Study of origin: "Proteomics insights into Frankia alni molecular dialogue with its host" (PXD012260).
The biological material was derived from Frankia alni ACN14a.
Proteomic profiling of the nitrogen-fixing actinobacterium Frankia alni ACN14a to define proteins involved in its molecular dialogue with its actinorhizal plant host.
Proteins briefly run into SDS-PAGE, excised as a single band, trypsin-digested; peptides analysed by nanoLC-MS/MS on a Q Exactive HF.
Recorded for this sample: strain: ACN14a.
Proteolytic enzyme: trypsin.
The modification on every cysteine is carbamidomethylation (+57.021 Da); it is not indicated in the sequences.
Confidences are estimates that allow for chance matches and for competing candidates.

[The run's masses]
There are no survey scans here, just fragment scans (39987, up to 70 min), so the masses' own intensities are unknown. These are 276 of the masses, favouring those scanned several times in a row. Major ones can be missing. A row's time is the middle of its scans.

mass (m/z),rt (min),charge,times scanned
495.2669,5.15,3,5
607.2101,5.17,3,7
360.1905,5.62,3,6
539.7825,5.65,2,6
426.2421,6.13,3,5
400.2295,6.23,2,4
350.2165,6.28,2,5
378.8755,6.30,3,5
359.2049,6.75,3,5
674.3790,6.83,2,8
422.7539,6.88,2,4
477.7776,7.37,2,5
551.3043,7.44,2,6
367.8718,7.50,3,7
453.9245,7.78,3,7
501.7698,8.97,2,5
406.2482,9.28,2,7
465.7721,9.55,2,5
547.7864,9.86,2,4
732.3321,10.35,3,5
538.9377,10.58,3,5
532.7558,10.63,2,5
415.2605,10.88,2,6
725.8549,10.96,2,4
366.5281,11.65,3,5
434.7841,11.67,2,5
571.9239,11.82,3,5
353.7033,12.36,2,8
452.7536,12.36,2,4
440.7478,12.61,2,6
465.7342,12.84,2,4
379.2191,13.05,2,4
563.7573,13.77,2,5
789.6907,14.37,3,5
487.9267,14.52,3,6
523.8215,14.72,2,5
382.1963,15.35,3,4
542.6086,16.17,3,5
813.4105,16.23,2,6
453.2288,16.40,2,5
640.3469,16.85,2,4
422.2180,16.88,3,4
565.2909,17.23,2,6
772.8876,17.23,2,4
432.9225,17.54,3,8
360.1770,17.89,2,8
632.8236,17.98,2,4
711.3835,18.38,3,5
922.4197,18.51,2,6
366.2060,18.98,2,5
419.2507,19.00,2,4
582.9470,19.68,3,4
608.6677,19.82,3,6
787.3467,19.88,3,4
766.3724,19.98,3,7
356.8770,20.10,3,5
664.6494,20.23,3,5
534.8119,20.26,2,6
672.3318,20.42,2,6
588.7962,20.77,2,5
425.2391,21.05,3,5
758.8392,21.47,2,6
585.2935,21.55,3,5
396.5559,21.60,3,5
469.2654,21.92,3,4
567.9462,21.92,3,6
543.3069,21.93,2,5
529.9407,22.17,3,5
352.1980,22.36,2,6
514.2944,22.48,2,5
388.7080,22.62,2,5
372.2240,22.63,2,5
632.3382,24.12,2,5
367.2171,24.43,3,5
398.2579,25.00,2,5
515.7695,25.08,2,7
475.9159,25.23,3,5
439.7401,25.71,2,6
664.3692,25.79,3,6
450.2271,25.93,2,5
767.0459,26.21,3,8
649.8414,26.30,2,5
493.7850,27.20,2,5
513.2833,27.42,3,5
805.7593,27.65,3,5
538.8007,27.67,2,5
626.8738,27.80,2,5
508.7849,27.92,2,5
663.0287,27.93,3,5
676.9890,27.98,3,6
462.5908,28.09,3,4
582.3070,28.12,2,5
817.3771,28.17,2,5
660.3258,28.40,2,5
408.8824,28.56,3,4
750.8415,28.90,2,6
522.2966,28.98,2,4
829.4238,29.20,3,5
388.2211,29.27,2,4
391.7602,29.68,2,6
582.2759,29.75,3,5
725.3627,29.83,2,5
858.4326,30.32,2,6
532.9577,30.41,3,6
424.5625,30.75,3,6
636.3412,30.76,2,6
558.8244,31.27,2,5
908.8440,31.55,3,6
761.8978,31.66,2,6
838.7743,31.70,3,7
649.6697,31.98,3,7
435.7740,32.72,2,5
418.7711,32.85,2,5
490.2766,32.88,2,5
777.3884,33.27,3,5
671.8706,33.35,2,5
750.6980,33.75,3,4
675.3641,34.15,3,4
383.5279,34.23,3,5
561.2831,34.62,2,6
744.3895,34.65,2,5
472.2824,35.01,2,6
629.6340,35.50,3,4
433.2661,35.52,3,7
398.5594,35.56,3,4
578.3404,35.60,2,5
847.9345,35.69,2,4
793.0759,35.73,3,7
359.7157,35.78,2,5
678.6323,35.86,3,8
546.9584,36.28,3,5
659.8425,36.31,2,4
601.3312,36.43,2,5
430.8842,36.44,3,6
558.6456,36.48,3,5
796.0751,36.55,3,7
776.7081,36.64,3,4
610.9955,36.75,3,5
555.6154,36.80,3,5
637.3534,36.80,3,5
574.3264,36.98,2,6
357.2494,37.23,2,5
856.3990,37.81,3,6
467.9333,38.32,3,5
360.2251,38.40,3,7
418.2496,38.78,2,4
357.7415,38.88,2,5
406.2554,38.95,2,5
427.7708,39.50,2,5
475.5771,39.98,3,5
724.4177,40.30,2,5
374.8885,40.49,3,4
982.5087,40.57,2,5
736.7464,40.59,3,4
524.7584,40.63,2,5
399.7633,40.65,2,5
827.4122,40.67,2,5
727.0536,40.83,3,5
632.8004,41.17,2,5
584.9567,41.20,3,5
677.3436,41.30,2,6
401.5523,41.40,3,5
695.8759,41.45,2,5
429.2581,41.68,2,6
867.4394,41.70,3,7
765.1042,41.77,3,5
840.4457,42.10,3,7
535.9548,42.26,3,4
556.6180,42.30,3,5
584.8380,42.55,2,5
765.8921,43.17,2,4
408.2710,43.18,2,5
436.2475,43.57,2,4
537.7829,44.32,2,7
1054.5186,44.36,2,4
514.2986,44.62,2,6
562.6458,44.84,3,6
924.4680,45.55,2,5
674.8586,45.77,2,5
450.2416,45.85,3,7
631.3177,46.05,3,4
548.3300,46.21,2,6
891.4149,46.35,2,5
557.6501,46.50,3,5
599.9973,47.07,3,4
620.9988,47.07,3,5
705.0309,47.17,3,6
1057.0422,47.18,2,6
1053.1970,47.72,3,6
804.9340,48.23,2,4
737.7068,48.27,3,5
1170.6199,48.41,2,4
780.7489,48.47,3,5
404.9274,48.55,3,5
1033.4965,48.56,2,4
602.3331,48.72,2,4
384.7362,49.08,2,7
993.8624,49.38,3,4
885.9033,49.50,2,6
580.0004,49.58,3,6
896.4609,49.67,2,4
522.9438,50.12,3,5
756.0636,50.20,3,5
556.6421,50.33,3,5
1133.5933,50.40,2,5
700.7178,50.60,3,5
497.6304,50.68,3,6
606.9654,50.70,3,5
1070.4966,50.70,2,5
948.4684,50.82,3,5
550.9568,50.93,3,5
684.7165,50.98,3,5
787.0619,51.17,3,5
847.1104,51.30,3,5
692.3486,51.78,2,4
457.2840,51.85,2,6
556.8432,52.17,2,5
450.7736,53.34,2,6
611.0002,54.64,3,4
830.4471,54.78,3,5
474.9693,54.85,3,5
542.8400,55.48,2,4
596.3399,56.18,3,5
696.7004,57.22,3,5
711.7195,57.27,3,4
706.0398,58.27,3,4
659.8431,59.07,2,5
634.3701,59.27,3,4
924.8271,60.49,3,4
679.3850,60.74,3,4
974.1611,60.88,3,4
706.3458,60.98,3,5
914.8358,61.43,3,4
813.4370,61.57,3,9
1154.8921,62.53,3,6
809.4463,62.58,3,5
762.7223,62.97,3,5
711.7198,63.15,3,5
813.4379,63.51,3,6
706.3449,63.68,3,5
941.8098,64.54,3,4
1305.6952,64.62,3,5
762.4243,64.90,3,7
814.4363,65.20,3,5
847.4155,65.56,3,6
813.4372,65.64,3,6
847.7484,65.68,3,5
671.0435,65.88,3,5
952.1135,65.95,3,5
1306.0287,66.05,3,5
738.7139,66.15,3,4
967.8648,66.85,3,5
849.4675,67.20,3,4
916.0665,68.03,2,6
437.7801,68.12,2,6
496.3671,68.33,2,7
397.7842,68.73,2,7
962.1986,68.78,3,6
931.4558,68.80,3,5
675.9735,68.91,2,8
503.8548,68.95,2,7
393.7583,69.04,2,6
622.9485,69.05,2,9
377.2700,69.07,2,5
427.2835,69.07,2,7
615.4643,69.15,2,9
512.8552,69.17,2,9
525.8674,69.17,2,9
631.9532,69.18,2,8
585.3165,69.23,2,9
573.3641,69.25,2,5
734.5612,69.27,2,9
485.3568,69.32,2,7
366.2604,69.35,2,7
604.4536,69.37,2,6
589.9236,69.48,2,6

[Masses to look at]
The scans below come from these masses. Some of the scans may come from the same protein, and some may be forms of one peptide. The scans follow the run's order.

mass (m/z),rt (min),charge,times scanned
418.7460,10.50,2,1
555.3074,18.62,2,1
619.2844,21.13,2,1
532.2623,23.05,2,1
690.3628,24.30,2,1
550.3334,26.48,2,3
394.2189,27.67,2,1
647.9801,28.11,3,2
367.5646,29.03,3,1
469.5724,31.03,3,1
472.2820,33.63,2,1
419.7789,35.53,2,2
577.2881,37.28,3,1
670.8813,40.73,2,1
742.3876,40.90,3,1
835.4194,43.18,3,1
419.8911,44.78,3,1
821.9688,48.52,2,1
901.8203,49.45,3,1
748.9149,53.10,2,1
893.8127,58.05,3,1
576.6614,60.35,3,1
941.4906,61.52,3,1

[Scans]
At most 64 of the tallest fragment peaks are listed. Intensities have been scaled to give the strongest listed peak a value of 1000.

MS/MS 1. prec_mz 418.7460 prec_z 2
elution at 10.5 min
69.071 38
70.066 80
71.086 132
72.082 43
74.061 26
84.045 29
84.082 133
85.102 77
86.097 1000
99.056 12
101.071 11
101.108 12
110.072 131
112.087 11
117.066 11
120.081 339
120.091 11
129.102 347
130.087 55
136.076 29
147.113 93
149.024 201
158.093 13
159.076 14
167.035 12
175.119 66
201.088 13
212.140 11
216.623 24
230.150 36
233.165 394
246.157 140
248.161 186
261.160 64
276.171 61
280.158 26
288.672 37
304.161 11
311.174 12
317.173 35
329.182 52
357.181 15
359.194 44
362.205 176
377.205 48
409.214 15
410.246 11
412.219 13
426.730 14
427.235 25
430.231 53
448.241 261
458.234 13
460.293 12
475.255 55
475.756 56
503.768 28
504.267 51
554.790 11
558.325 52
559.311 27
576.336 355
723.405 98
Matched peaks: 147.113 [y1 +K]; 248.161 [y2 +T]; 377.205 [y3 +E]; 448.241 [y4 +A]; 576.336 [y5 +K]; 288.672 [y5^2]; 723.405 [y6 +F]; 362.205 [y6^2]; 261.160 [b2 +IF]; 460.293 [b4 +KA]; 129.102 [y1-H2O]; 130.087 [y1-NH3]; 230.150 [y2-H2O]; 359.194 [y3-H2O]; 430.231 [y4-H2O]; 558.325 [y5-H2O]; 559.311 [y5-NH3]; 280.158 [y5-NH3^2]; 233.165 [a2]; 201.088 [internal AE]; 276.171 [internal FK]; 311.174 [internal KAE-H2O]; 329.182 [internal KAE]; 74.061 [Imm-T]; 84.045 [Imm-E-H2O]; 84.082 [Imm-K-NH3]; 86.097 [Imm-L/I]; 101.108 [Imm-K]; 120.081 [Imm-F]
What it could be:
#1 IFKAETK (confident, 99%)
From: Sec-independent protein translocase protein TatA (tatA, Q0RLS7)

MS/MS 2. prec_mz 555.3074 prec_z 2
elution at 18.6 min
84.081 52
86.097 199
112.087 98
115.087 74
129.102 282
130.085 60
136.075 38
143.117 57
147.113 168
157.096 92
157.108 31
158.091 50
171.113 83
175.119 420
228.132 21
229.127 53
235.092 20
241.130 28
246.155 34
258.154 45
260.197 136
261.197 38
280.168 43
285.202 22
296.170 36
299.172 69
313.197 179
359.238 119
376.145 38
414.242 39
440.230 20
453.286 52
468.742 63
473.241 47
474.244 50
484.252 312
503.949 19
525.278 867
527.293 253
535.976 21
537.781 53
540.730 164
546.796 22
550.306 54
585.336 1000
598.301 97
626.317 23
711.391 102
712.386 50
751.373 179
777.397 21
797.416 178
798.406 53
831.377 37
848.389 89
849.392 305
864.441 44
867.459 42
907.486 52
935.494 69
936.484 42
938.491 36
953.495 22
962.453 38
Matched peaks: 175.119 [y1 +R]; 246.155 [y2 +A]; 359.238 [y3 +I]; 585.336 [y5 +PE]; 797.416 [y7 +PD]; 157.096 [b2 +GV]; 313.197 [b3 +R]; 525.278 [b5 +PD]; 751.373 [b7 +PE]; 935.494 [b9 +IA]; 157.108 [y1-H2O]; 158.091 [y1-NH3]; 229.127 [y2-NH3]; 936.484 [y8-NH3]; 468.742 [y8-NH3^2]; 296.170 [b3-NH3]; 129.102 [a2]; 285.202 [a3]; 546.796 [parent-NH3^2]; 86.097 [Imm-L/I]; 112.087 [Imm-R-NH3]
What it could be:
#1 GVRPDPEIAR (confident, 99%)
From: Hydrolase (FRAAL4405, Q0RHH9)

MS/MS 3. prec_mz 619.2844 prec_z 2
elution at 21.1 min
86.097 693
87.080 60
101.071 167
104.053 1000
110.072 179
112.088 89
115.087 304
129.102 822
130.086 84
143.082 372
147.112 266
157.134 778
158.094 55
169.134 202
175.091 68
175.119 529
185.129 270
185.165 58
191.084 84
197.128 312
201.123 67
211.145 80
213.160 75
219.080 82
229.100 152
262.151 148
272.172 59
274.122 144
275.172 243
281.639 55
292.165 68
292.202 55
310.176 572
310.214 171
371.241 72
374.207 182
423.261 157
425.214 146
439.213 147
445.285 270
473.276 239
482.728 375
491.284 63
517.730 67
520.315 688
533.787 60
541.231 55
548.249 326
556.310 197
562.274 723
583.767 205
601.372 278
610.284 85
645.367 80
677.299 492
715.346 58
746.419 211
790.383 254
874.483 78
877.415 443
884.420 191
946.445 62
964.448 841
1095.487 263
Matched peaks: 175.119 [y1 +R]; 262.151 [y2 +S]; 425.214 [y3 +Y]; 562.274 [y4 +H]; 677.299 [y5 +D]; 790.383 [y6 +I]; 877.415 [y7 +S]; 439.213 [y7^2]; 964.448 [y8 +S]; 482.728 [y8^2]; 1095.487 [y9 +M]; 548.249 [y9^2]; 583.767 [y10^2 +A]; 143.082 [b2 +AA]; 274.122 [b3 +M]; 158.094 [y1-NH3]; 946.445 [y8-H2O]; 115.087 [a2]; 610.284 [parent-H2O^2]; 191.084 [internal MS-CO]; 201.123 [internal SI]; 219.080 [internal MS]; 86.097 [Imm-L/I]; 104.053 [Imm-M]; 110.072 [Imm-H]; 112.088 [Imm-R-NH3]
What it could be:
#1 AAMSSIDHYSR (confident, 99%)
From: histidine kinase (FRAAL1814, Q0RPR5)

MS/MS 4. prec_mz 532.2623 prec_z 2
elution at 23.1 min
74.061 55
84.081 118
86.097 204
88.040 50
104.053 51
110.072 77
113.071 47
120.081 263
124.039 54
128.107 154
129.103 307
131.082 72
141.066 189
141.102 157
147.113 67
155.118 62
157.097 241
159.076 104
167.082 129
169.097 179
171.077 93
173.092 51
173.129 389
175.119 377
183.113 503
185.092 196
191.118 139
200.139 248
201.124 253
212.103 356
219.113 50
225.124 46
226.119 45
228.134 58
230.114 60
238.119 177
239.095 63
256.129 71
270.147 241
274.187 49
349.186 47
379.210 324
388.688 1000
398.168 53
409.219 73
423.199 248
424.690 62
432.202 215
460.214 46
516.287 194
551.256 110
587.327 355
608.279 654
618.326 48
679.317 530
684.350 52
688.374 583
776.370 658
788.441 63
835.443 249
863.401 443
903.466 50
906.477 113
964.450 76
Matched peaks: 175.119 [y1 +R]; 379.210 [y3 +GF]; 551.256 [y5 +GD]; 608.279 [y6 +G]; 679.317 [y7 +A]; 776.370 [y8 +P]; 388.688 [y8^2]; 863.401 [y9 +S]; 432.202 [y9^2]; 964.450 [y10 +T]; 201.124 [b2 +VT]; 423.199 [y9-H2O^2]; 183.113 [b2-H2O]; 270.147 [b3-H2O]; 173.129 [a2]; 141.102 [internal PA-CO]; 157.097 [internal SP-CO]; 167.082 [internal SP-H2O]; 169.097 [internal PA]; 185.092 [internal SP]; 226.119 [internal PAG]; 238.119 [internal SPA-H2O]; 256.129 [internal SPA]; 398.168 [internal PAGGD]; 74.061 [Imm-T]; 88.040 [Imm-D]; 120.081 [Imm-F]
What it could be:
#1 VTSPAGGDGFR (confident, 99%)
From: Hydrolase (FRAAL4405, Q0RHH9)
Probably co-isolated: GTAFTANQVR, 2+, precursor 532.78. Ions: 159.076 [b2]; 230.114 [b3]; 274.187 [y2]; 516.287 [y4]; 587.327 [y5]; 688.374 [y6]; 835.443 [y7]; 906.477 [y8]

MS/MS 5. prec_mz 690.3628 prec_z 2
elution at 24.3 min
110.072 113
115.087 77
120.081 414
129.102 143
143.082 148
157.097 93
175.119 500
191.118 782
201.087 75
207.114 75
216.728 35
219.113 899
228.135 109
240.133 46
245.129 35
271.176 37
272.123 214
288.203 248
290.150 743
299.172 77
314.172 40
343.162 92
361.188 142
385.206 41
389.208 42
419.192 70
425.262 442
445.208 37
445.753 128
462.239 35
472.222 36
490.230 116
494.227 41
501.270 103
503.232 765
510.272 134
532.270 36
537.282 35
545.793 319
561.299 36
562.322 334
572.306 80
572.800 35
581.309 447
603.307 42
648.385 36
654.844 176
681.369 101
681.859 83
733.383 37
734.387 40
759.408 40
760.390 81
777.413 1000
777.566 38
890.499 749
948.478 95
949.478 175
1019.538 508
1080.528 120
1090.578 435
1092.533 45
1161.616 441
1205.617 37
Matched peaks: 175.119 [y1 +R]; 288.203 [y2 +I]; 425.262 [y3 +H]; 562.322 [y4 +H]; 777.413 [y6 +SQ]; 389.208 [y6^2]; 890.499 [y7 +L]; 445.753 [y7^2]; 1019.538 [y8 +E]; 510.272 [y8^2]; 1090.578 [y9 +A]; 545.793 [y9^2]; 1161.616 [y10 +A]; 581.309 [y10^2]; 654.844 [y11^2 +F]; 219.113 [b2 +AF]; 290.150 [b3 +A]; 361.188 [b4 +A]; 490.230 [b5 +E]; 1092.533 [b10]; 1205.617 [b11 +I]; 271.176 [y2-NH3]; 759.408 [y6-H2O]; 760.390 [y6-NH3]; 501.270 [y8-H2O^2]; 537.282 [y9-NH3^2]; 572.306 [y10-H2O^2]; 572.800 [y10-NH3^2]; 472.222 [b5-H2O]; 191.118 [a2]; 462.239 [a5]; 115.087 [internal AA-CO]; 143.082 [internal AA]; 201.087 [internal AE]; 272.123 [internal AAE]; 314.172 [internal AEL]; 385.206 [internal AAEL]; 419.192 [internal FAAE]; 110.072 [Imm-H]; 120.081 [Imm-F]
What it could be:
#1 AFAAELSQHHIR (confident, 99%)
From: Carveol dehydrogenase ((+)-trans-carveol dehydrogenase) (CDH), NAD(P)-binding domain (FRAAL3338, Q0RKH6)

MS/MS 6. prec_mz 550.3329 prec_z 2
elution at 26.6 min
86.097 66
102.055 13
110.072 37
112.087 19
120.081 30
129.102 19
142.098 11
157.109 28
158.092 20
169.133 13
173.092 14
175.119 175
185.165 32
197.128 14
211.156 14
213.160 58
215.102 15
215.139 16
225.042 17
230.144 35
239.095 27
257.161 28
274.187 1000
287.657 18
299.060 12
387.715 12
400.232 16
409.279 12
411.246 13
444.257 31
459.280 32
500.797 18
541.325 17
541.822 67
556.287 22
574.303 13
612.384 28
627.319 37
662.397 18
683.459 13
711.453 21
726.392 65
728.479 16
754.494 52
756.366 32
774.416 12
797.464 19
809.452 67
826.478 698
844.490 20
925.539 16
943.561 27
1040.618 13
Matched peaks: 175.119 [y1 +R]; 274.187 [y2 +V]; 844.490 [y8]; 943.561 [y9 +V]; 612.384 [b6]; 711.453 [b7 +V]; 826.478 [b8 +D]; 925.539 [b9 +V]; 157.109 [y1-H2O]; 158.092 [y1-NH3]; 257.161 [y2-NH3]; 809.452 [b8-NH3]; 683.459 [a7]; 541.325 [parent-H2O^2]; 541.822 [parent-NH3^2]; 185.165 [internal IV-CO]; 213.160 [internal IV]; 215.102 [internal VD]; 86.097 [Imm-L/I]; 112.087 [Imm-R-NH3]
What it could be:
#1 RVVSGIVDVR (confident, 99%)
From: Carveol dehydrogenase ((+)-trans-carveol dehydrogenase) (CDH), NAD(P)-binding domain (FRAAL3338, Q0RKH6)
Probably co-isolated: QRVDGLGVAESEVHR, 3+, precursor 551.29. Ions: 411.246 [y3]; 556.287 [b5]; 627.319 [y5]; 726.392 [b7]; 756.366 [y6]

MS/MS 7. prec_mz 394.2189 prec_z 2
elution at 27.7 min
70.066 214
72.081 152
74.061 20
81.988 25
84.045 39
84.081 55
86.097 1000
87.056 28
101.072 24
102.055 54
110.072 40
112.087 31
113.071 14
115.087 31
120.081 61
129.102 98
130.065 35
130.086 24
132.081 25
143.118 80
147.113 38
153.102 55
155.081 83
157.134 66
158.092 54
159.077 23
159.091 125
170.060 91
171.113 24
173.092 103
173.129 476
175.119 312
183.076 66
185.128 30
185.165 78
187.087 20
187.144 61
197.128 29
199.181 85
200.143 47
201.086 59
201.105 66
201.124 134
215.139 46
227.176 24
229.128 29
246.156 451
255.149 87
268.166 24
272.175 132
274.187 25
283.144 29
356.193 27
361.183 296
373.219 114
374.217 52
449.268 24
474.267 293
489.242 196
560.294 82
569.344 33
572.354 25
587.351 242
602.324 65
Matched peaks: 175.119 [y1 +R]; 246.156 [y2 +A]; 361.183 [y3 +D]; 474.267 [y4 +L]; 587.351 [y5 +L]; 201.086 [b2 +EA]; 158.092 [y1-NH3]; 229.128 [y2-NH3]; 569.344 [y5-H2O]; 183.076 [b2-H2O]; 102.055 [a1]; 173.092 [a2]; 157.134 [internal AL-CO]; 185.128 [internal AL]; 199.181 [internal LL-CO]; 227.176 [internal LL]; 84.045 [Imm-E-H2O]; 86.097 [Imm-L/I]; 112.087 [Imm-R-NH3]
What it could be:
#1 EALLDAR (probable, 90%)
#2 EALIDAR (unlikely, 5%)
The sequence fits with Ile and with Leu.
From: Anti-sigma factor antagonist (FRAAL0934, Q0RS65)

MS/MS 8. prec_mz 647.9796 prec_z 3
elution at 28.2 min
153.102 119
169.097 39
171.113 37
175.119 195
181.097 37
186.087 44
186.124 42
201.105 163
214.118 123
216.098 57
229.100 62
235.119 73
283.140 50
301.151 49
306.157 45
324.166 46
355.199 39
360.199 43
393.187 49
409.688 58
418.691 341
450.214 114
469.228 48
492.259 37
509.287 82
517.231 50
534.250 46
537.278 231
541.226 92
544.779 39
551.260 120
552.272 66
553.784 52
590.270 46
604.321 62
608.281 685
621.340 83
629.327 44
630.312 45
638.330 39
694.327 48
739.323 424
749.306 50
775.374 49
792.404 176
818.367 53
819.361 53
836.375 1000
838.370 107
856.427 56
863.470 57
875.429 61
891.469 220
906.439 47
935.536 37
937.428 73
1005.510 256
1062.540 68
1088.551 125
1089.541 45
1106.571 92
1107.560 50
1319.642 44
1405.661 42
Matched peaks: 175.119 [y1 +R]; 306.157 [y2 +M]; 393.187 [y3 +S]; 450.214 [y4 +G]; 551.260 [y5 +T]; 608.281 [y6 +G]; 739.323 [y7 +M]; 836.375 [y8 +P]; 418.691 [y8^2]; 937.428 [y9 +T]; 1405.661 [y14]; 214.118 [b2 +VN]; 301.151 [b3 +S]; 537.278 [b5 +VH]; 792.404 [b8 +PTG]; 891.469 [b9 +V]; 1005.510 [b10 +N]; 553.784 [b11^2 +T]; 775.374 [b16^2]; 590.270 [y6-H2O]; 818.367 [y8-H2O]; 409.688 [y8-H2O^2]; 517.231 [y10-H2O^2]; 694.327 [y14-H2O^2]; 283.140 [b3-H2O]; 1088.551 [b11-H2O]; 1089.541 [b11-NH3]; 544.779 [b11-H2O^2]; 186.124 [a2]; 863.470 [a9]; 201.105 [internal PM-CO]; 216.098 [internal NT]; 229.100 [internal PM]; 235.119 [internal HP]; 324.166 [internal SVH]; 355.199 [internal PTGV]
What it could be:
#1 VNSVHPTGVNTPMGTGSMR (confident, 99%)
From: Carveol dehydrogenase ((+)-trans-carveol dehydrogenase) (CDH), NAD(P)-binding domain (FRAAL3338, Q0RKH6)

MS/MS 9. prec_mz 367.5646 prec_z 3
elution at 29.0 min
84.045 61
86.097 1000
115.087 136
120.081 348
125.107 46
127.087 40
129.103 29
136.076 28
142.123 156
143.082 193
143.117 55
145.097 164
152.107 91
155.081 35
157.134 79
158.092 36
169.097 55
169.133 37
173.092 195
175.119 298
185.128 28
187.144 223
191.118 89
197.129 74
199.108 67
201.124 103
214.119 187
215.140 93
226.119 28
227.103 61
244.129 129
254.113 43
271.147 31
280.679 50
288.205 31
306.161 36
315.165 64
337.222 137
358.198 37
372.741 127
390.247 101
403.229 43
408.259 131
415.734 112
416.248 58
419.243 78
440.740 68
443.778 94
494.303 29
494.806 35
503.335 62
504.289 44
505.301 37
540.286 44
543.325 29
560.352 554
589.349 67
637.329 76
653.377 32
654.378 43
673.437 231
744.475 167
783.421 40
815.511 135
Matched peaks: 175.119 [y1 +R]; 390.247 [y3 +SK]; 503.335 [y4 +L]; 560.352 [y5 +G]; 280.679 [y5^2]; 673.437 [y6 +L]; 337.222 [y6^2]; 744.475 [y7 +A]; 372.741 [y7^2]; 815.511 [y8 +A]; 408.259 [y8^2]; 443.778 [y9^2 +A]; 494.303 [y10^2 +T]; 215.140 [b2 +LT]; 158.092 [y1-NH3]; 543.325 [y5-NH3]; 197.129 [b2-H2O]; 187.144 [a2]; 115.087 [internal AA-CO]; 143.082 [internal AA]; 145.097 [internal TA-CO]; 155.081 [internal TA-H2O]; 157.134 [internal AL-CO]; 173.092 [internal TA]; 185.128 [internal AL]; 201.124 [internal LS]; 214.119 [internal AAA]; 226.119 [internal TAA-H2O]; 244.129 [internal TAA]; 315.165 [internal TAAA]; 86.097 [Imm-L/I]; 494.806 [y10^2 M+1]
What it could be:
#1 LTAAALGLSKR (confident, 99%)
From: DUF3616 domain-containing protein (FRAAL2348, Q0RN92)

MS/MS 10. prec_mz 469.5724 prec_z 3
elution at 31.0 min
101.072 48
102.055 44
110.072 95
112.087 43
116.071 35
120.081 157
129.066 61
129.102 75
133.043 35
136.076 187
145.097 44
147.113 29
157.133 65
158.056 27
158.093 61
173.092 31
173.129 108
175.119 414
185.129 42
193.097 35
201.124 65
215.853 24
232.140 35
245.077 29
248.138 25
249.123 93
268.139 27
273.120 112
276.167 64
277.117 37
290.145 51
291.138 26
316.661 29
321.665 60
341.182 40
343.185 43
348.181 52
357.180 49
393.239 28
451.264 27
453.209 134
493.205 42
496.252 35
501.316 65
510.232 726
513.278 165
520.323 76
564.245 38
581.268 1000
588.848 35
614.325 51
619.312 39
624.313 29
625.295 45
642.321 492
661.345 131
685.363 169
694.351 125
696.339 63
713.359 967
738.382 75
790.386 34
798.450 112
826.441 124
Matched peaks: 175.119 [y1 +R]; 290.145 [y2 +D]; 453.209 [y3 +Y]; 510.232 [y4 +G]; 581.268 [y5 +A]; 291.138 [y5^2]; 694.351 [y6 +I]; 513.278 [b4]; 642.321 [b5 +E]; 321.665 [b5^2]; 713.359 [b6 +A]; 357.180 [b6^2]; 826.441 [b7 +I]; 158.093 [y1-NH3]; 273.120 [y2-NH3]; 493.205 [y4-NH3]; 564.245 [y5-NH3]; 268.139 [b2-NH3]; 496.252 [b4-NH3]; 248.138 [b4-H2O^2]; 624.313 [b5-H2O]; 625.295 [b5-NH3]; 348.181 [b6-H2O^2]; 101.072 [a1]; 614.325 [a5]; 685.363 [a6]; 798.450 [a7]; 129.066 [internal AG]; 157.133 [internal AI-CO]; 185.129 [internal AI]; 245.077 [internal DE]; 102.055 [Imm-E]; 112.087 [Imm-R-NH3]; 136.076 [Imm-Y]
What it could be:
#1 QRIDEAIAGYDR (confident, 99%)
From: Carveol dehydrogenase ((+)-trans-carveol dehydrogenase) (CDH), NAD(P)-binding domain (FRAAL3338, Q0RKH6)

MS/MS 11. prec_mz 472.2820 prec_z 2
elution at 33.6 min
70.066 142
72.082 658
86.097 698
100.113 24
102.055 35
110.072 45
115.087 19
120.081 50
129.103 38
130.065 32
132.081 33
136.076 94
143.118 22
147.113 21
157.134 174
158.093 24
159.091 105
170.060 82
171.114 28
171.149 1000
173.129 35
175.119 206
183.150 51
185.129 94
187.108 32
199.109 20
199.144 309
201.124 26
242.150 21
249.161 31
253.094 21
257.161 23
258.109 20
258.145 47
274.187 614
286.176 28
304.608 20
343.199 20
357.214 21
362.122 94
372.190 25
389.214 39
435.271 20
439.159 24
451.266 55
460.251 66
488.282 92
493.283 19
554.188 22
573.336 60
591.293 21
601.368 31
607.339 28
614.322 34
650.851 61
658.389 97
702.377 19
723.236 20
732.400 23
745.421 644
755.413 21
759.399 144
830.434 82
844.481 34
Matched peaks: 175.119 [y1 +R]; 274.187 [y2 +V]; 389.214 [y3 +D]; 488.282 [y4 +V]; 601.368 [y5 +I]; 658.389 [y6 +G]; 745.421 [y7 +S]; 199.144 [b2 +VV]; 286.176 [b3 +S]; 343.199 [b4 +G]; 158.093 [y1-NH3]; 257.161 [y2-NH3]; 372.190 [y3-NH3]; 171.149 [a2]; 143.118 [internal GI-CO]; 171.114 [internal GI]; 187.108 [internal VS]; 258.145 [internal SGI]; 357.214 [internal VSGI]; 72.082 [Imm-V]; 86.097 [Imm-L/I]
What it could be:
#1 VVSGIVDVR (confident, 99%)
From: Carveol dehydrogenase ((+)-trans-carveol dehydrogenase) (CDH), NAD(P)-binding domain (FRAAL3338, Q0RKH6)
Probably co-isolated: IAGELGLDR, 2+, precursor 472.26. Ions: 185.129 [b2]; 242.150 [b3]; 460.251 [y4]; 573.336 [y5]; 702.377 [y6]; 759.399 [y7]; 830.434 [y8]

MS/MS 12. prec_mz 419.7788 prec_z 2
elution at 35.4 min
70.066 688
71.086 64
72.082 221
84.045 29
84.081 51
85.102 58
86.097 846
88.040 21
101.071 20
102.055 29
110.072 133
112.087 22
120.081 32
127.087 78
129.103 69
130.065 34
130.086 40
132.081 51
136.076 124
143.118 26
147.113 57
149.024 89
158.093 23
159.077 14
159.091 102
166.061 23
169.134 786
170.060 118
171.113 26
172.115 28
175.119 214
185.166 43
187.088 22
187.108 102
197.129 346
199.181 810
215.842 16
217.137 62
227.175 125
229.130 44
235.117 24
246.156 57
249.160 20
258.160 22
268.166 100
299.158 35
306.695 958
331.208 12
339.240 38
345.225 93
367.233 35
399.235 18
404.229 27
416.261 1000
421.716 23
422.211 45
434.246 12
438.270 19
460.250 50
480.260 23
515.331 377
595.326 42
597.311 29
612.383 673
Matched peaks: 175.119 [y1 +R]; 246.156 [y2 +A]; 345.225 [y3 +V]; 416.261 [y4 +A]; 515.331 [y5 +V]; 612.383 [y6 +P]; 306.695 [y6^2]; 227.175 [b2 +LI]; 158.093 [y1-NH3]; 229.130 [y2-NH3]; 399.235 [y4-NH3]; 199.181 [a2]; 143.118 [internal VA-CO]; 169.134 [internal PV-CO]; 171.113 [internal VA]; 197.129 [internal PV]; 268.166 [internal PVA]; 367.233 [internal PVAV]; 438.270 [internal PVAVA]; 70.066 [Imm-P]; 72.082 [Imm-V]; 86.097 [Imm-L/I]; 112.087 [Imm-R-NH3]
What it could be:
#1 LIPVAVAR (confident, 99%)
From: Hydrolase (FRAAL4405, Q0RHH9)

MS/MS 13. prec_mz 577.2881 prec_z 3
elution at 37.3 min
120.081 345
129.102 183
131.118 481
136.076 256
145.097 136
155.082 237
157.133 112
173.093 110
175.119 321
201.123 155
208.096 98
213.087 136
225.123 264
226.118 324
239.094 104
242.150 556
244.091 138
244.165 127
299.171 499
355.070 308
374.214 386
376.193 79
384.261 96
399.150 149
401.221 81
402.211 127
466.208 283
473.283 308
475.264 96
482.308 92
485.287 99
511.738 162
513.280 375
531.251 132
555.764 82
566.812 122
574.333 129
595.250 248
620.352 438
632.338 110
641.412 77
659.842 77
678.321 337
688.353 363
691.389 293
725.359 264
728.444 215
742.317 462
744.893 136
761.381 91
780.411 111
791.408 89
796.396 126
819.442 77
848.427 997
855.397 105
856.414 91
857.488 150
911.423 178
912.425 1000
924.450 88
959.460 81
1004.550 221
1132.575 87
Matched peaks: 175.119 [y1 +R]; 374.214 [y4 +GAA]; 473.283 [y5 +V]; 620.352 [y6 +F]; 691.389 [y7 +A]; 819.442 [y8 +Q]; 513.280 [b5]; 725.359 [b7 +PD]; 796.396 [b8 +A]; 911.423 [b9 +D]; 555.764 [b11^2 +QA]; 485.287 [a5]; 399.150 [internal PDAD]; 120.081 [Imm-F]
What it could be:
#1 ERGGLPDADQAFVGAAR (probable, 90%)
From: Hydrolase (FRAAL4405, Q0RHH9)
Probably co-isolated: LQGLFEGSM(ox)R, 2+, precursor 577.29. Ions: 242.150 [b2]; 299.171 [b3]; 466.208 [y4]; 595.250 [y5]; 742.317 [y6]; 912.425 [y8]

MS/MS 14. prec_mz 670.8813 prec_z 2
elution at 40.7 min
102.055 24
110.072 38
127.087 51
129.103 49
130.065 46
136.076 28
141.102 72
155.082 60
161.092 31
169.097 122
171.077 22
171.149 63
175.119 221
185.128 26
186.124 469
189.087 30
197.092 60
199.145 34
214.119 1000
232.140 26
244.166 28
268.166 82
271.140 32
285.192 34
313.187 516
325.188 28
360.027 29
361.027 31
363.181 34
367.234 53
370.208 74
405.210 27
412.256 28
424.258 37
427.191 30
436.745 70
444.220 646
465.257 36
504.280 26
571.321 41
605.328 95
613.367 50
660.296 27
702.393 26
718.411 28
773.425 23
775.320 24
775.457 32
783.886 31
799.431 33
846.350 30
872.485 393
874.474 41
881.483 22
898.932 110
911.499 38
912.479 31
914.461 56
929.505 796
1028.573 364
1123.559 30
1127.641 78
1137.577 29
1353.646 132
Matched peaks: 175.119 [y1 +R]; 405.210 [y3 +TE]; 504.280 [y4 +V]; 605.328 [y5 +T]; 718.411 [y6 +L]; 872.485 [y8 +PG]; 436.745 [y8^2]; 929.505 [y9 +G]; 465.257 [y9^2]; 1028.573 [y10 +V]; 1127.641 [y11 +V]; 214.119 [b2 +VN]; 313.187 [b3 +V]; 412.256 [b4 +V]; 911.499 [y9-H2O]; 912.479 [y9-NH3]; 197.092 [b2-NH3]; 186.124 [a2]; 285.192 [a3]; 127.087 [internal GP-CO]; 155.082 [internal GP]; 171.149 [internal VV-CO]; 199.145 [internal VV]; 268.166 [internal PGL]; 325.188 [internal GPGL]; 370.208 [internal NVVG]; 102.055 [Imm-E]
What it could be:
#1 VNVVGPGLTVTER (confident, 99%)
From: Oxidoreductase short-chain dehydrogenase/reductase (FRAAL5293, Q0RF25)
Probably co-isolated: NVTELRPAPWADTDPGDR, 3+, precursor 670.66. Ions: 444.220 [y4]; 660.296 [y6]; 775.320 [y7]; 881.483 [b8]

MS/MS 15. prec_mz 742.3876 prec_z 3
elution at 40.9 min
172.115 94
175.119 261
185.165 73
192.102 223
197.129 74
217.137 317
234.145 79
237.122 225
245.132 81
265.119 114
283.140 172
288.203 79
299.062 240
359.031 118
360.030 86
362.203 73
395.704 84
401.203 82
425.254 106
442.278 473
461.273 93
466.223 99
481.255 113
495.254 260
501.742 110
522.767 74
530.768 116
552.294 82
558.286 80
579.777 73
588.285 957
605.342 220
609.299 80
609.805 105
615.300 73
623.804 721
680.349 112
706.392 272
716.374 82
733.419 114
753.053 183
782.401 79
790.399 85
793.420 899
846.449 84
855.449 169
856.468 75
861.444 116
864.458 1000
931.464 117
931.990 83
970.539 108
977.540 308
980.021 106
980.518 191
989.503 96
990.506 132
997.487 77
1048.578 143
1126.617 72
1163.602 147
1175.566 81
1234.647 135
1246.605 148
Matched peaks: 175.119 [y1 +R]; 442.278 [y4 +PLG]; 605.342 [y5 +Y]; 706.392 [y6 +T]; 793.420 [y7 +S]; 864.458 [y8 +A]; 977.540 [y9 +L]; 1048.578 [y10 +A]; 1163.602 [y11 +D]; 1234.647 [y12 +A]; 245.132 [b2 +ML]; 552.294 [b5 +GHL]; 790.399 [b7 +TH]; 395.704 [b7^2]; 861.444 [b8 +A]; 989.503 [b9 +Q]; 495.254 [b9^2]; 530.768 [b10^2 +A]; 1175.566 [b11 +D]; 588.285 [b11^2]; 1246.605 [b12 +A]; 623.804 [b12^2]; 680.349 [b13^2 +L]; 425.254 [y4-NH3]; 846.449 [y8-H2O]; 579.777 [b11-NH3^2]; 217.137 [a2]; 237.122 [internal TY-CO]; 265.119 [internal TY]; 990.506 [b9 M+1]
What it could be:
#1 MLGHLTHAQADALASTYPLGR via the M+2 peak (confident, 99%)
From: Oxidoreductase short-chain dehydrogenase/reductase (FRAAL5293, Q0RF25)

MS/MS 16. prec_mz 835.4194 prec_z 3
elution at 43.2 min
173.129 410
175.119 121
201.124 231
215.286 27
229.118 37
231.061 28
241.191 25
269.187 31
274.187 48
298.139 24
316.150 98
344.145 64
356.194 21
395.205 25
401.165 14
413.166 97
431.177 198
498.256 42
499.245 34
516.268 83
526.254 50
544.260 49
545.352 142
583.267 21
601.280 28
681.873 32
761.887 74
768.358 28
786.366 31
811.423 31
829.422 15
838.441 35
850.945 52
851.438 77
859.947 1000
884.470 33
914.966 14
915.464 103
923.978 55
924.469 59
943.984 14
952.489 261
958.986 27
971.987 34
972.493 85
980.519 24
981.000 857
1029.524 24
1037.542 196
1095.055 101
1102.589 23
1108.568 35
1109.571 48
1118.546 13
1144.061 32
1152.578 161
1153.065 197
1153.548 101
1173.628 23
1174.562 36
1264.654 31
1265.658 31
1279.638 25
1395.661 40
Matched peaks: 175.119 [y1 +R]; 545.352 [y4 +TLR]; 681.873 [y13^2]; 761.887 [y14^2 +C]; 811.423 [y15^2 +V]; 859.947 [y16^2 +P]; 923.978 [y17^2 +Q]; 952.489 [y18^2 +G]; 981.000 [y19^2 +G]; 1037.542 [y20^2 +L]; 1095.055 [y21^2 +D]; 1152.578 [y22^2 +D]; 201.124 [b2 +SL]; 316.150 [b3 +D]; 431.177 [b4 +D]; 544.260 [b5 +L]; 601.280 [b6 +G]; 786.366 [b8 +GQ]; 1102.589 [y10-NH3]; 1173.628 [y11-NH3]; 850.945 [y16-H2O^2]; 851.438 [y16-NH3^2]; 914.966 [y17-H2O^2]; 915.464 [y17-NH3^2]; 943.984 [y18-NH3^2]; 971.987 [y19-H2O^2]; 972.493 [y19-NH3^2]; 1144.061 [y22-NH3^2]; 298.139 [b3-H2O]; 413.166 [b4-H2O]; 526.254 [b5-H2O]; 583.267 [b6-H2O]; 768.358 [b8-H2O]; 173.129 [a2]; 516.268 [a5]; 829.422 [parent-H2O^3]; 229.118 [internal LD]; 231.061 [internal DD]; 344.145 [internal LDD]; 356.194 [internal LGGQ]; 401.165 [internal DDLG]
What it could be:
#1 SLDDLGGQPVCTAAGTTTVDTLRR (confident, 99%)
From: ABC transporter glutamine-binding protein GlnH (FRAAL3893, Q0RIX9)

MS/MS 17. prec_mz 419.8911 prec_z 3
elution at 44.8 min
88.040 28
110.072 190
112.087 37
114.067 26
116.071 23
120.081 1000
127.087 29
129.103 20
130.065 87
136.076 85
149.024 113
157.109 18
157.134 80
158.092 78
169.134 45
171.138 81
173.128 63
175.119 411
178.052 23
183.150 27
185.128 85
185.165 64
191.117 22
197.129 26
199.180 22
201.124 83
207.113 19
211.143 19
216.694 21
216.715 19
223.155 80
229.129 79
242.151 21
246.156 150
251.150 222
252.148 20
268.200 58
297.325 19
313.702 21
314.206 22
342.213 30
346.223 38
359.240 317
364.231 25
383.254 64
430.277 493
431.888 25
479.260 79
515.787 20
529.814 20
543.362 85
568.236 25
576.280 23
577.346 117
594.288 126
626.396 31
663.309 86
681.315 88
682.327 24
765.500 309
Matched peaks: 175.119 [y1 +R]; 246.156 [y2 +A]; 359.240 [y3 +L]; 430.277 [y4 +A]; 577.346 [y5 +F]; 251.150 [b2 +HL]; 364.231 [b3 +L]; 479.260 [b4 +D]; 594.288 [b5 +D]; 681.315 [b6 +S]; 157.109 [y1-H2O]; 158.092 [y1-NH3]; 229.129 [y2-NH3]; 342.213 [y3-NH3]; 346.223 [b3-H2O]; 576.280 [b5-H2O]; 663.309 [b6-H2O]; 223.155 [a2]; 157.134 [internal AL-CO]; 185.128 [internal AL]; 88.040 [Imm-D]; 110.072 [Imm-H]; 112.087 [Imm-R-NH3]; 120.081 [Imm-F]
What it could be:
#1 HLLDDSFALAR (confident, 99%)
From: PhlF, transcriptional repressor of 2, 4-DAPG biosynthesis, TetR family (FRAAL3321, Q0RKJ3)

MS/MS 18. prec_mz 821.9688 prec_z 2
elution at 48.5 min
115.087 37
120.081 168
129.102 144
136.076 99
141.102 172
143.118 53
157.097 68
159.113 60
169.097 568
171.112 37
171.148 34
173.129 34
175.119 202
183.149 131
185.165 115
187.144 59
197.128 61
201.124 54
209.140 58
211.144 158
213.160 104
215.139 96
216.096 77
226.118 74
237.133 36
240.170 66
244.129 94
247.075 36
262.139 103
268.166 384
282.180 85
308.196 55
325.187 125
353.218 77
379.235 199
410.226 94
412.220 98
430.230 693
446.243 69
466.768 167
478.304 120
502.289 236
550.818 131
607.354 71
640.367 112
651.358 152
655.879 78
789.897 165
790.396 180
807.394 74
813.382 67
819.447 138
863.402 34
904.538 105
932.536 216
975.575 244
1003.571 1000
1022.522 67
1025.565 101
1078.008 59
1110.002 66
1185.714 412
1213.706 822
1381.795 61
Matched peaks: 262.139 [y3 +VGS]; 430.230 [y5 +PA]; 640.367 [y7 +PL]; 651.358 [b7]; 819.447 [b9 +PA]; 410.226 [b9^2]; 932.536 [b10 +L]; 466.768 [b10^2]; 1003.571 [b11 +A]; 502.289 [b11^2]; 550.818 [b12^2 +P]; 1213.706 [b13 +L]; 607.354 [b13^2]; 655.879 [b14^2 +P]; 1381.795 [b15 +A]; 244.129 [y3-H2O]; 412.220 [y5-H2O]; 237.133 [b2-NH3]; 904.538 [a10]; 975.575 [a11]; 1185.714 [a13]; 129.102 [internal VG-CO]; 141.102 [internal PA-CO]; 143.118 [internal AV-CO]; 157.097 [internal VG]; 169.097 [internal PA]; 171.112 [internal AV]; 183.149 [internal PL-CO]; 211.144 [internal PL]; 268.166 [internal PAV]; 282.180 [internal PAL]; 308.196 [internal PLP]; 325.187 [internal PAVG]; 353.218 [internal APAL]; 379.235 [internal APLP]; 478.304 [internal PLPAV]
What it could be:
#1 RPASPAAPALAPLPAVGS (probable, 90%)
From: Hydrolase (FRAAL4405, Q0RHH9)

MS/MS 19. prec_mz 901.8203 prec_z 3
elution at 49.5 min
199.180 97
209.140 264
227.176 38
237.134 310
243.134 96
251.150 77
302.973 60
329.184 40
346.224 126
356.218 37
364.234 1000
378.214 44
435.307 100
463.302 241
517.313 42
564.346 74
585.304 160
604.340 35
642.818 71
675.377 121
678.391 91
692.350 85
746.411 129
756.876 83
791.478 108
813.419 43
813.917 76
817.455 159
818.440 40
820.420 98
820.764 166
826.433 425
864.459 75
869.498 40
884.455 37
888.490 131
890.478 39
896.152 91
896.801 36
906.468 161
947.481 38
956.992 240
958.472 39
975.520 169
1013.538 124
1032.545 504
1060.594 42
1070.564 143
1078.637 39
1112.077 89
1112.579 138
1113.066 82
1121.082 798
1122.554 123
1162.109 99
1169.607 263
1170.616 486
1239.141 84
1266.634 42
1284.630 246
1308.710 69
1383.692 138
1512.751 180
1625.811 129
Matched peaks: 517.313 [y5]; 604.340 [y6 +S]; 675.377 [y7 +A]; 746.411 [y8 +A]; 817.455 [y9 +A]; 888.490 [y10 +A]; 975.520 [y11 +S]; 1032.545 [y12 +G]; 1169.607 [y13 +H]; 585.304 [y13^2]; 1284.630 [y14 +D]; 642.818 [y14^2]; 1383.692 [y15 +V]; 692.350 [y15^2]; 1512.751 [y16 +E]; 756.876 [y16^2]; 1625.811 [y17 +I]; 813.419 [y17^2]; 906.468 [y19^2 +SV]; 956.992 [y20^2 +T]; 1013.538 [y21^2 +L]; 1070.564 [y22^2 +N]; 1121.082 [y23^2 +T]; 1170.616 [y24^2 +V]; 1239.141 [y25^2 +H]; 826.433 [y25^3]; 227.176 [b2 +LL]; 364.234 [b3 +H]; 463.302 [b4 +V]; 564.346 [b5 +T]; 678.391 [b6 +N]; 791.478 [b7 +L]; 1078.637 [b10 +TSV]; 329.184 [y7-H2O^2]; 1266.634 [y14-H2O]; 1112.077 [y23-H2O^2]; 1112.579 [y23-NH3^2]; 1162.109 [y24-NH3^2]; 346.224 [b3-H2O]; 199.180 [a2]; 435.307 [a4]; 896.152 [parent-NH3^3]; 209.140 [internal HV-CO]; 237.134 [internal HV]; 243.134 [internal IE]; 251.150 [internal LH]; 813.917 [y17^2 M+1]
What it could be:
#1 LLHVTNLTSVIEVDHGSAAAASGLATR (confident, 99%)
From: Anti-sigma factor antagonist (FRAAL0934, Q0RS65)

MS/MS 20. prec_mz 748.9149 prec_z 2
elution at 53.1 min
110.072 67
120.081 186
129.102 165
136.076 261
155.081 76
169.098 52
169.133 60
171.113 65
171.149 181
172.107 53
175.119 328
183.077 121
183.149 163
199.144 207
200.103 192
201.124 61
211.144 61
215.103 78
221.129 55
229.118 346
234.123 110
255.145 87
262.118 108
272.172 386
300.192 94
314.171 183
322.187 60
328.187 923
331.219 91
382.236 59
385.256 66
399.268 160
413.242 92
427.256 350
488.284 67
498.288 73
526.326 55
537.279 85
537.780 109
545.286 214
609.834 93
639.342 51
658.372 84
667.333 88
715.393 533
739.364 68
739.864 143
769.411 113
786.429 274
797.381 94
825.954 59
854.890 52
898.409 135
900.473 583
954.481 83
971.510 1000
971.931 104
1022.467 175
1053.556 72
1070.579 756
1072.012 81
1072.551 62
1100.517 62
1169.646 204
Matched peaks: 175.119 [y1 +R]; 272.172 [y2 +P]; 385.256 [y3 +I]; 545.286 [y4 +C]; 658.372 [y5 +I]; 715.393 [y6 +G]; 786.429 [y7 +A]; 900.473 [y8 +N]; 971.510 [y9 +A]; 1070.579 [y10 +V]; 1169.646 [y11 +V]; 229.118 [b2 +LD]; 328.187 [b3 +V]; 427.256 [b4 +V]; 526.326 [b5 +V]; 255.145 [y2-NH3]; 954.481 [y9-NH3]; 1053.556 [y10-NH3]; 201.124 [a2]; 300.192 [a3]; 171.113 [internal VA]; 171.149 [internal VV-CO]; 183.149 [internal IP-CO]; 199.144 [internal VV]; 211.144 [internal IP]; 215.103 [internal DV]; 314.171 [internal DVV]; 413.242 [internal DVVV]
What it could be:
#1 LDVVVANAGICIPR (confident, 99%)
From: Carveol dehydrogenase ((+)-trans-carveol dehydrogenase) (CDH), NAD(P)-binding domain (FRAAL3338, Q0RKH6)

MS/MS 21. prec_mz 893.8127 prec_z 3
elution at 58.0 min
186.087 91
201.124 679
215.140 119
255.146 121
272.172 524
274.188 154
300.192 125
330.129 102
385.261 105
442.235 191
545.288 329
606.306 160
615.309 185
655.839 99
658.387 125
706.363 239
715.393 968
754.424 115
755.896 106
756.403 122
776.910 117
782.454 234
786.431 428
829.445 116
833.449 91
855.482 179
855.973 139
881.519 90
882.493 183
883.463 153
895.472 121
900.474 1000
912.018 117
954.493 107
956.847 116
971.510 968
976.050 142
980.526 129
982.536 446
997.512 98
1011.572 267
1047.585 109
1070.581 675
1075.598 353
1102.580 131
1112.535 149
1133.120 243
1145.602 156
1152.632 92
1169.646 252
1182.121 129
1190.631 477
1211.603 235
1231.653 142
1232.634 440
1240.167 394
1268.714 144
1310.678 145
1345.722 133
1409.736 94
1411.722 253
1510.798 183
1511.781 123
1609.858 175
Relative to scan 20, this peptide measures about 1182.60 Da heavier. The peaks in common include scan 20's y2, y4, y6, y7, y8, y9, y10 and y11. Shifted by that mass: that scan's b2 to 1411.722 (b14 here), b3 to 1510.798 (b15 here), b4 to 1609.858 (b16 here).
Matched peaks: 272.172 [y2 +PR]; 545.288 [y4 +CI]; 715.393 [y6 +GI]; 786.431 [y7 +A]; 900.474 [y8 +N]; 971.510 [y9 +A]; 1070.581 [y10 +V]; 1169.646 [y11 +V]; 1268.714 [y12 +V]; 855.482 [y16^2]; 912.018 [y17^2 +L]; 976.050 [y18^2 +Q]; 1011.572 [y19^2 +A]; 1075.598 [y21^2 +GA]; 1133.120 [y22^2 +D]; 1190.631 [y23^2 +D]; 1240.167 [y24^2 +V]; 201.124 [b2 +SI]; 300.192 [b3 +V]; 1411.722 [b14]; 706.363 [b14^2]; 1510.798 [b15 +V]; 755.896 [b15^2]; 1609.858 [b16 +V]; 255.146 [y2-NH3]; 954.493 [y9-NH3]; 1152.632 [y11-NH3]; 1182.121 [y23-NH3^2]; 1231.653 [y24-NH3^2]; 186.087 [internal AN]; 330.129 [internal VDD]; 756.403 [b15^2 M+1]
What it could be:
#1 SIVDDGAAQLGRLDVVVANAGICIPR (confident, 99%)
From: Carveol dehydrogenase ((+)-trans-carveol dehydrogenase) (CDH), NAD(P)-binding domain (FRAAL3338, Q0RKH6)

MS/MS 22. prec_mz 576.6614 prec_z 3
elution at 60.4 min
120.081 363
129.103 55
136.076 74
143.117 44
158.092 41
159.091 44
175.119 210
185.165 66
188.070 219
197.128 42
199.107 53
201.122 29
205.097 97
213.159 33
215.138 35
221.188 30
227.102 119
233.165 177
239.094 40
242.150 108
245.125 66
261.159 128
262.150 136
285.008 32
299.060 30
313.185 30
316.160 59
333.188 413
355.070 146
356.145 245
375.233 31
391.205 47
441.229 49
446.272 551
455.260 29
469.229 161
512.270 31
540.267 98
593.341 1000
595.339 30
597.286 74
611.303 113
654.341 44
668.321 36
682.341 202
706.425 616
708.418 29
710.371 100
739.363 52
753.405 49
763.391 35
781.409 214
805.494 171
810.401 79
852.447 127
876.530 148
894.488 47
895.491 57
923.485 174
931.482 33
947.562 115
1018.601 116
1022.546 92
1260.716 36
Matched peaks: 175.119 [y1 +R]; 262.150 [y2 +S]; 333.188 [y3 +A]; 446.272 [y4 +L]; 593.341 [y5 +F]; 706.425 [y6 +L]; 805.494 [y7 +V]; 876.530 [y8 +A]; 947.562 [y9 +A]; 1018.601 [y10 +A]; 242.150 [b3 +AGL]; 597.286 [b6 +PEE]; 710.371 [b7 +I]; 781.409 [b8 +A]; 852.447 [b9 +A]; 923.485 [b10 +A]; 1022.546 [b11 +V]; 158.092 [y1-NH3]; 245.125 [y2-NH3]; 316.160 [y3-NH3]; 763.391 [b8-H2O]; 895.491 [a10]; 185.165 [internal VL-CO]; 199.107 [internal PE-CO]; 213.159 [internal VL]; 227.102 [internal PE]; 233.165 [internal LF-CO]; 261.159 [internal LF]; 313.185 [internal AAAV]; 356.145 [internal PEE]; 469.229 [internal LPEE]; 540.267 [internal PEEIA]; 611.303 [internal PEEIAA]; 120.081 [Imm-F]
What it could be:
#1 AGLPEEIAAAVLFLASR (confident, 99%)
From: Oxidoreductase short-chain dehydrogenase/reductase (FRAAL5293, Q0RF25)

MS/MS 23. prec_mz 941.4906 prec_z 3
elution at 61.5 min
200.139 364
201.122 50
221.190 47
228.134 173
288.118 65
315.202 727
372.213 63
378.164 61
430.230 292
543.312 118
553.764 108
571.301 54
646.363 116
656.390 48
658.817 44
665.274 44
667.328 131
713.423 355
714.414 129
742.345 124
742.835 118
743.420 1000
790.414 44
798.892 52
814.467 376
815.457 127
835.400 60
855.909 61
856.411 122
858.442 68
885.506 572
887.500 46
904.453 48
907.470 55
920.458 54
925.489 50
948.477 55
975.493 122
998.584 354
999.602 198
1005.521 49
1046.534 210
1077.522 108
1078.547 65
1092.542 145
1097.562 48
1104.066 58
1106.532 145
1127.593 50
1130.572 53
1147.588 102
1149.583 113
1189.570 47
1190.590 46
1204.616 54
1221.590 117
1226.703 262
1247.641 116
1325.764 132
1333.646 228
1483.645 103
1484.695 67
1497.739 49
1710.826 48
Matched peaks: no assignments
What it could be: not identified

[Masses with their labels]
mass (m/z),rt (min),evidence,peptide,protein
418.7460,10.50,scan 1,IFKAETK,tatA
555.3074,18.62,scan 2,GVRPDPEIAR,Hydrolase (Q0RHH9)
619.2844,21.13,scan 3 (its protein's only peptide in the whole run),AAMSSIDHYSR,histidine kinase (Q0RPR5) (rests on one peptide)
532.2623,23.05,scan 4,VTSPAGGDGFR,Hydrolase (Q0RHH9)
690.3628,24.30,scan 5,AFAAELSQHHIR,"Carveol dehydrogenase ((+)-trans-carveol dehydrogenase) (CDH), NAD(P)-binding domain (Q0RKH6)"
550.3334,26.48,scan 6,RVVSGIVDVR,"Carveol dehydrogenase ((+)-trans-carveol dehydrogenase) (CDH), NAD(P)-binding domain (Q0RKH6)"
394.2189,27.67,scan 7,EALLDAR,Anti-sigma factor antagonist (Q0RS65)
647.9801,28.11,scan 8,VNSVHPTGVNTPMGTGSMR,"Carveol dehydrogenase ((+)-trans-carveol dehydrogenase) (CDH), NAD(P)-binding domain (Q0RKH6)"
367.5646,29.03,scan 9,LTAAALGLSKR,DUF3616 domain-containing protein (Q0RN92)
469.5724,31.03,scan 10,QRIDEAIAGYDR,"Carveol dehydrogenase ((+)-trans-carveol dehydrogenase) (CDH), NAD(P)-binding domain (Q0RKH6)"
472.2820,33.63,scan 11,VVSGIVDVR,"Carveol dehydrogenase ((+)-trans-carveol dehydrogenase) (CDH), NAD(P)-binding domain (Q0RKH6)"
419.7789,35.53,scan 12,LIPVAVAR,Hydrolase (Q0RHH9)
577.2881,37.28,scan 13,ERGGLPDADQAFVGAAR,Hydrolase (Q0RHH9)
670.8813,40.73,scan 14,VNVVGPGLTVTER,Oxidoreductase short-chain dehydrogenase/reductase (Q0RF25)
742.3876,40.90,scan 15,MLGHLTHAQADALASTYPLGR via the M+2 peak,Oxidoreductase short-chain dehydrogenase/reductase (Q0RF25)
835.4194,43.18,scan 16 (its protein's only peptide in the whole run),SLDDLGGQPVCTAAGTTTVDTLRR,ABC transporter glutamine-binding protein GlnH (Q0RIX9) (rests on one peptide)
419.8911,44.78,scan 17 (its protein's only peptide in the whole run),HLLDDSFALAR,"PhlF, transcriptional repressor of 2, 4-DAPG biosynthesis, TetR family (Q0RKJ3) (rests on one peptide)"
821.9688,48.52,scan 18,RPASPAAPALAPLPAVGS,Hydrolase (Q0RHH9)
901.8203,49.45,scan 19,LLHVTNLTSVIEVDHGSAAAASGLATR,Anti-sigma factor antagonist (Q0RS65)
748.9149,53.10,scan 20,LDVVVANAGICIPR,"Carveol dehydrogenase ((+)-trans-carveol dehydrogenase) (CDH), NAD(P)-binding domain (Q0RKH6)"
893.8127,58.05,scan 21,SIVDDGAAQLGRLDVVVANAGICIPR,"Carveol dehydrogenase ((+)-trans-carveol dehydrogenase) (CDH), NAD(P)-binding domain (Q0RKH6)"
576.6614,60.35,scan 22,AGLPEEIAAAVLFLASR,Oxidoreductase short-chain dehydrogenase/reductase (Q0RF25)
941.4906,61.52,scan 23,unknown,-

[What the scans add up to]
- Scans 2, 4, 12, 13 and 18: 5 peptides of Hydrolase (FRAAL4405, Q0RHH9). These scans cover residues 33-43, 170-179, 235-251, 284-291 and 341-358 of its 358 residues.
- Scans 5, 6, 8, 10, 11, 20 and 21: 7 peptides of Carveol dehydrogenase ((+)-trans-carveol dehydrogenase) (CDH), NAD(P)-binding domain (FRAAL3338, Q0RKH6). These scans cover residues 58-67, 74-99 and 170-212 of its 260 residues.
- Scans 7 and 19: 2 peptides of Anti-sigma factor antagonist (FRAAL0934, Q0RS65). These scans cover residues 33-39 and 90-116 of its 119 residues.
- Scans 14, 15 and 22: 3 peptides of Oxidoreductase short-chain dehydrogenase/reductase (FRAAL5293, Q0RF25). These scans cover residues 214-264 of its 297 residues.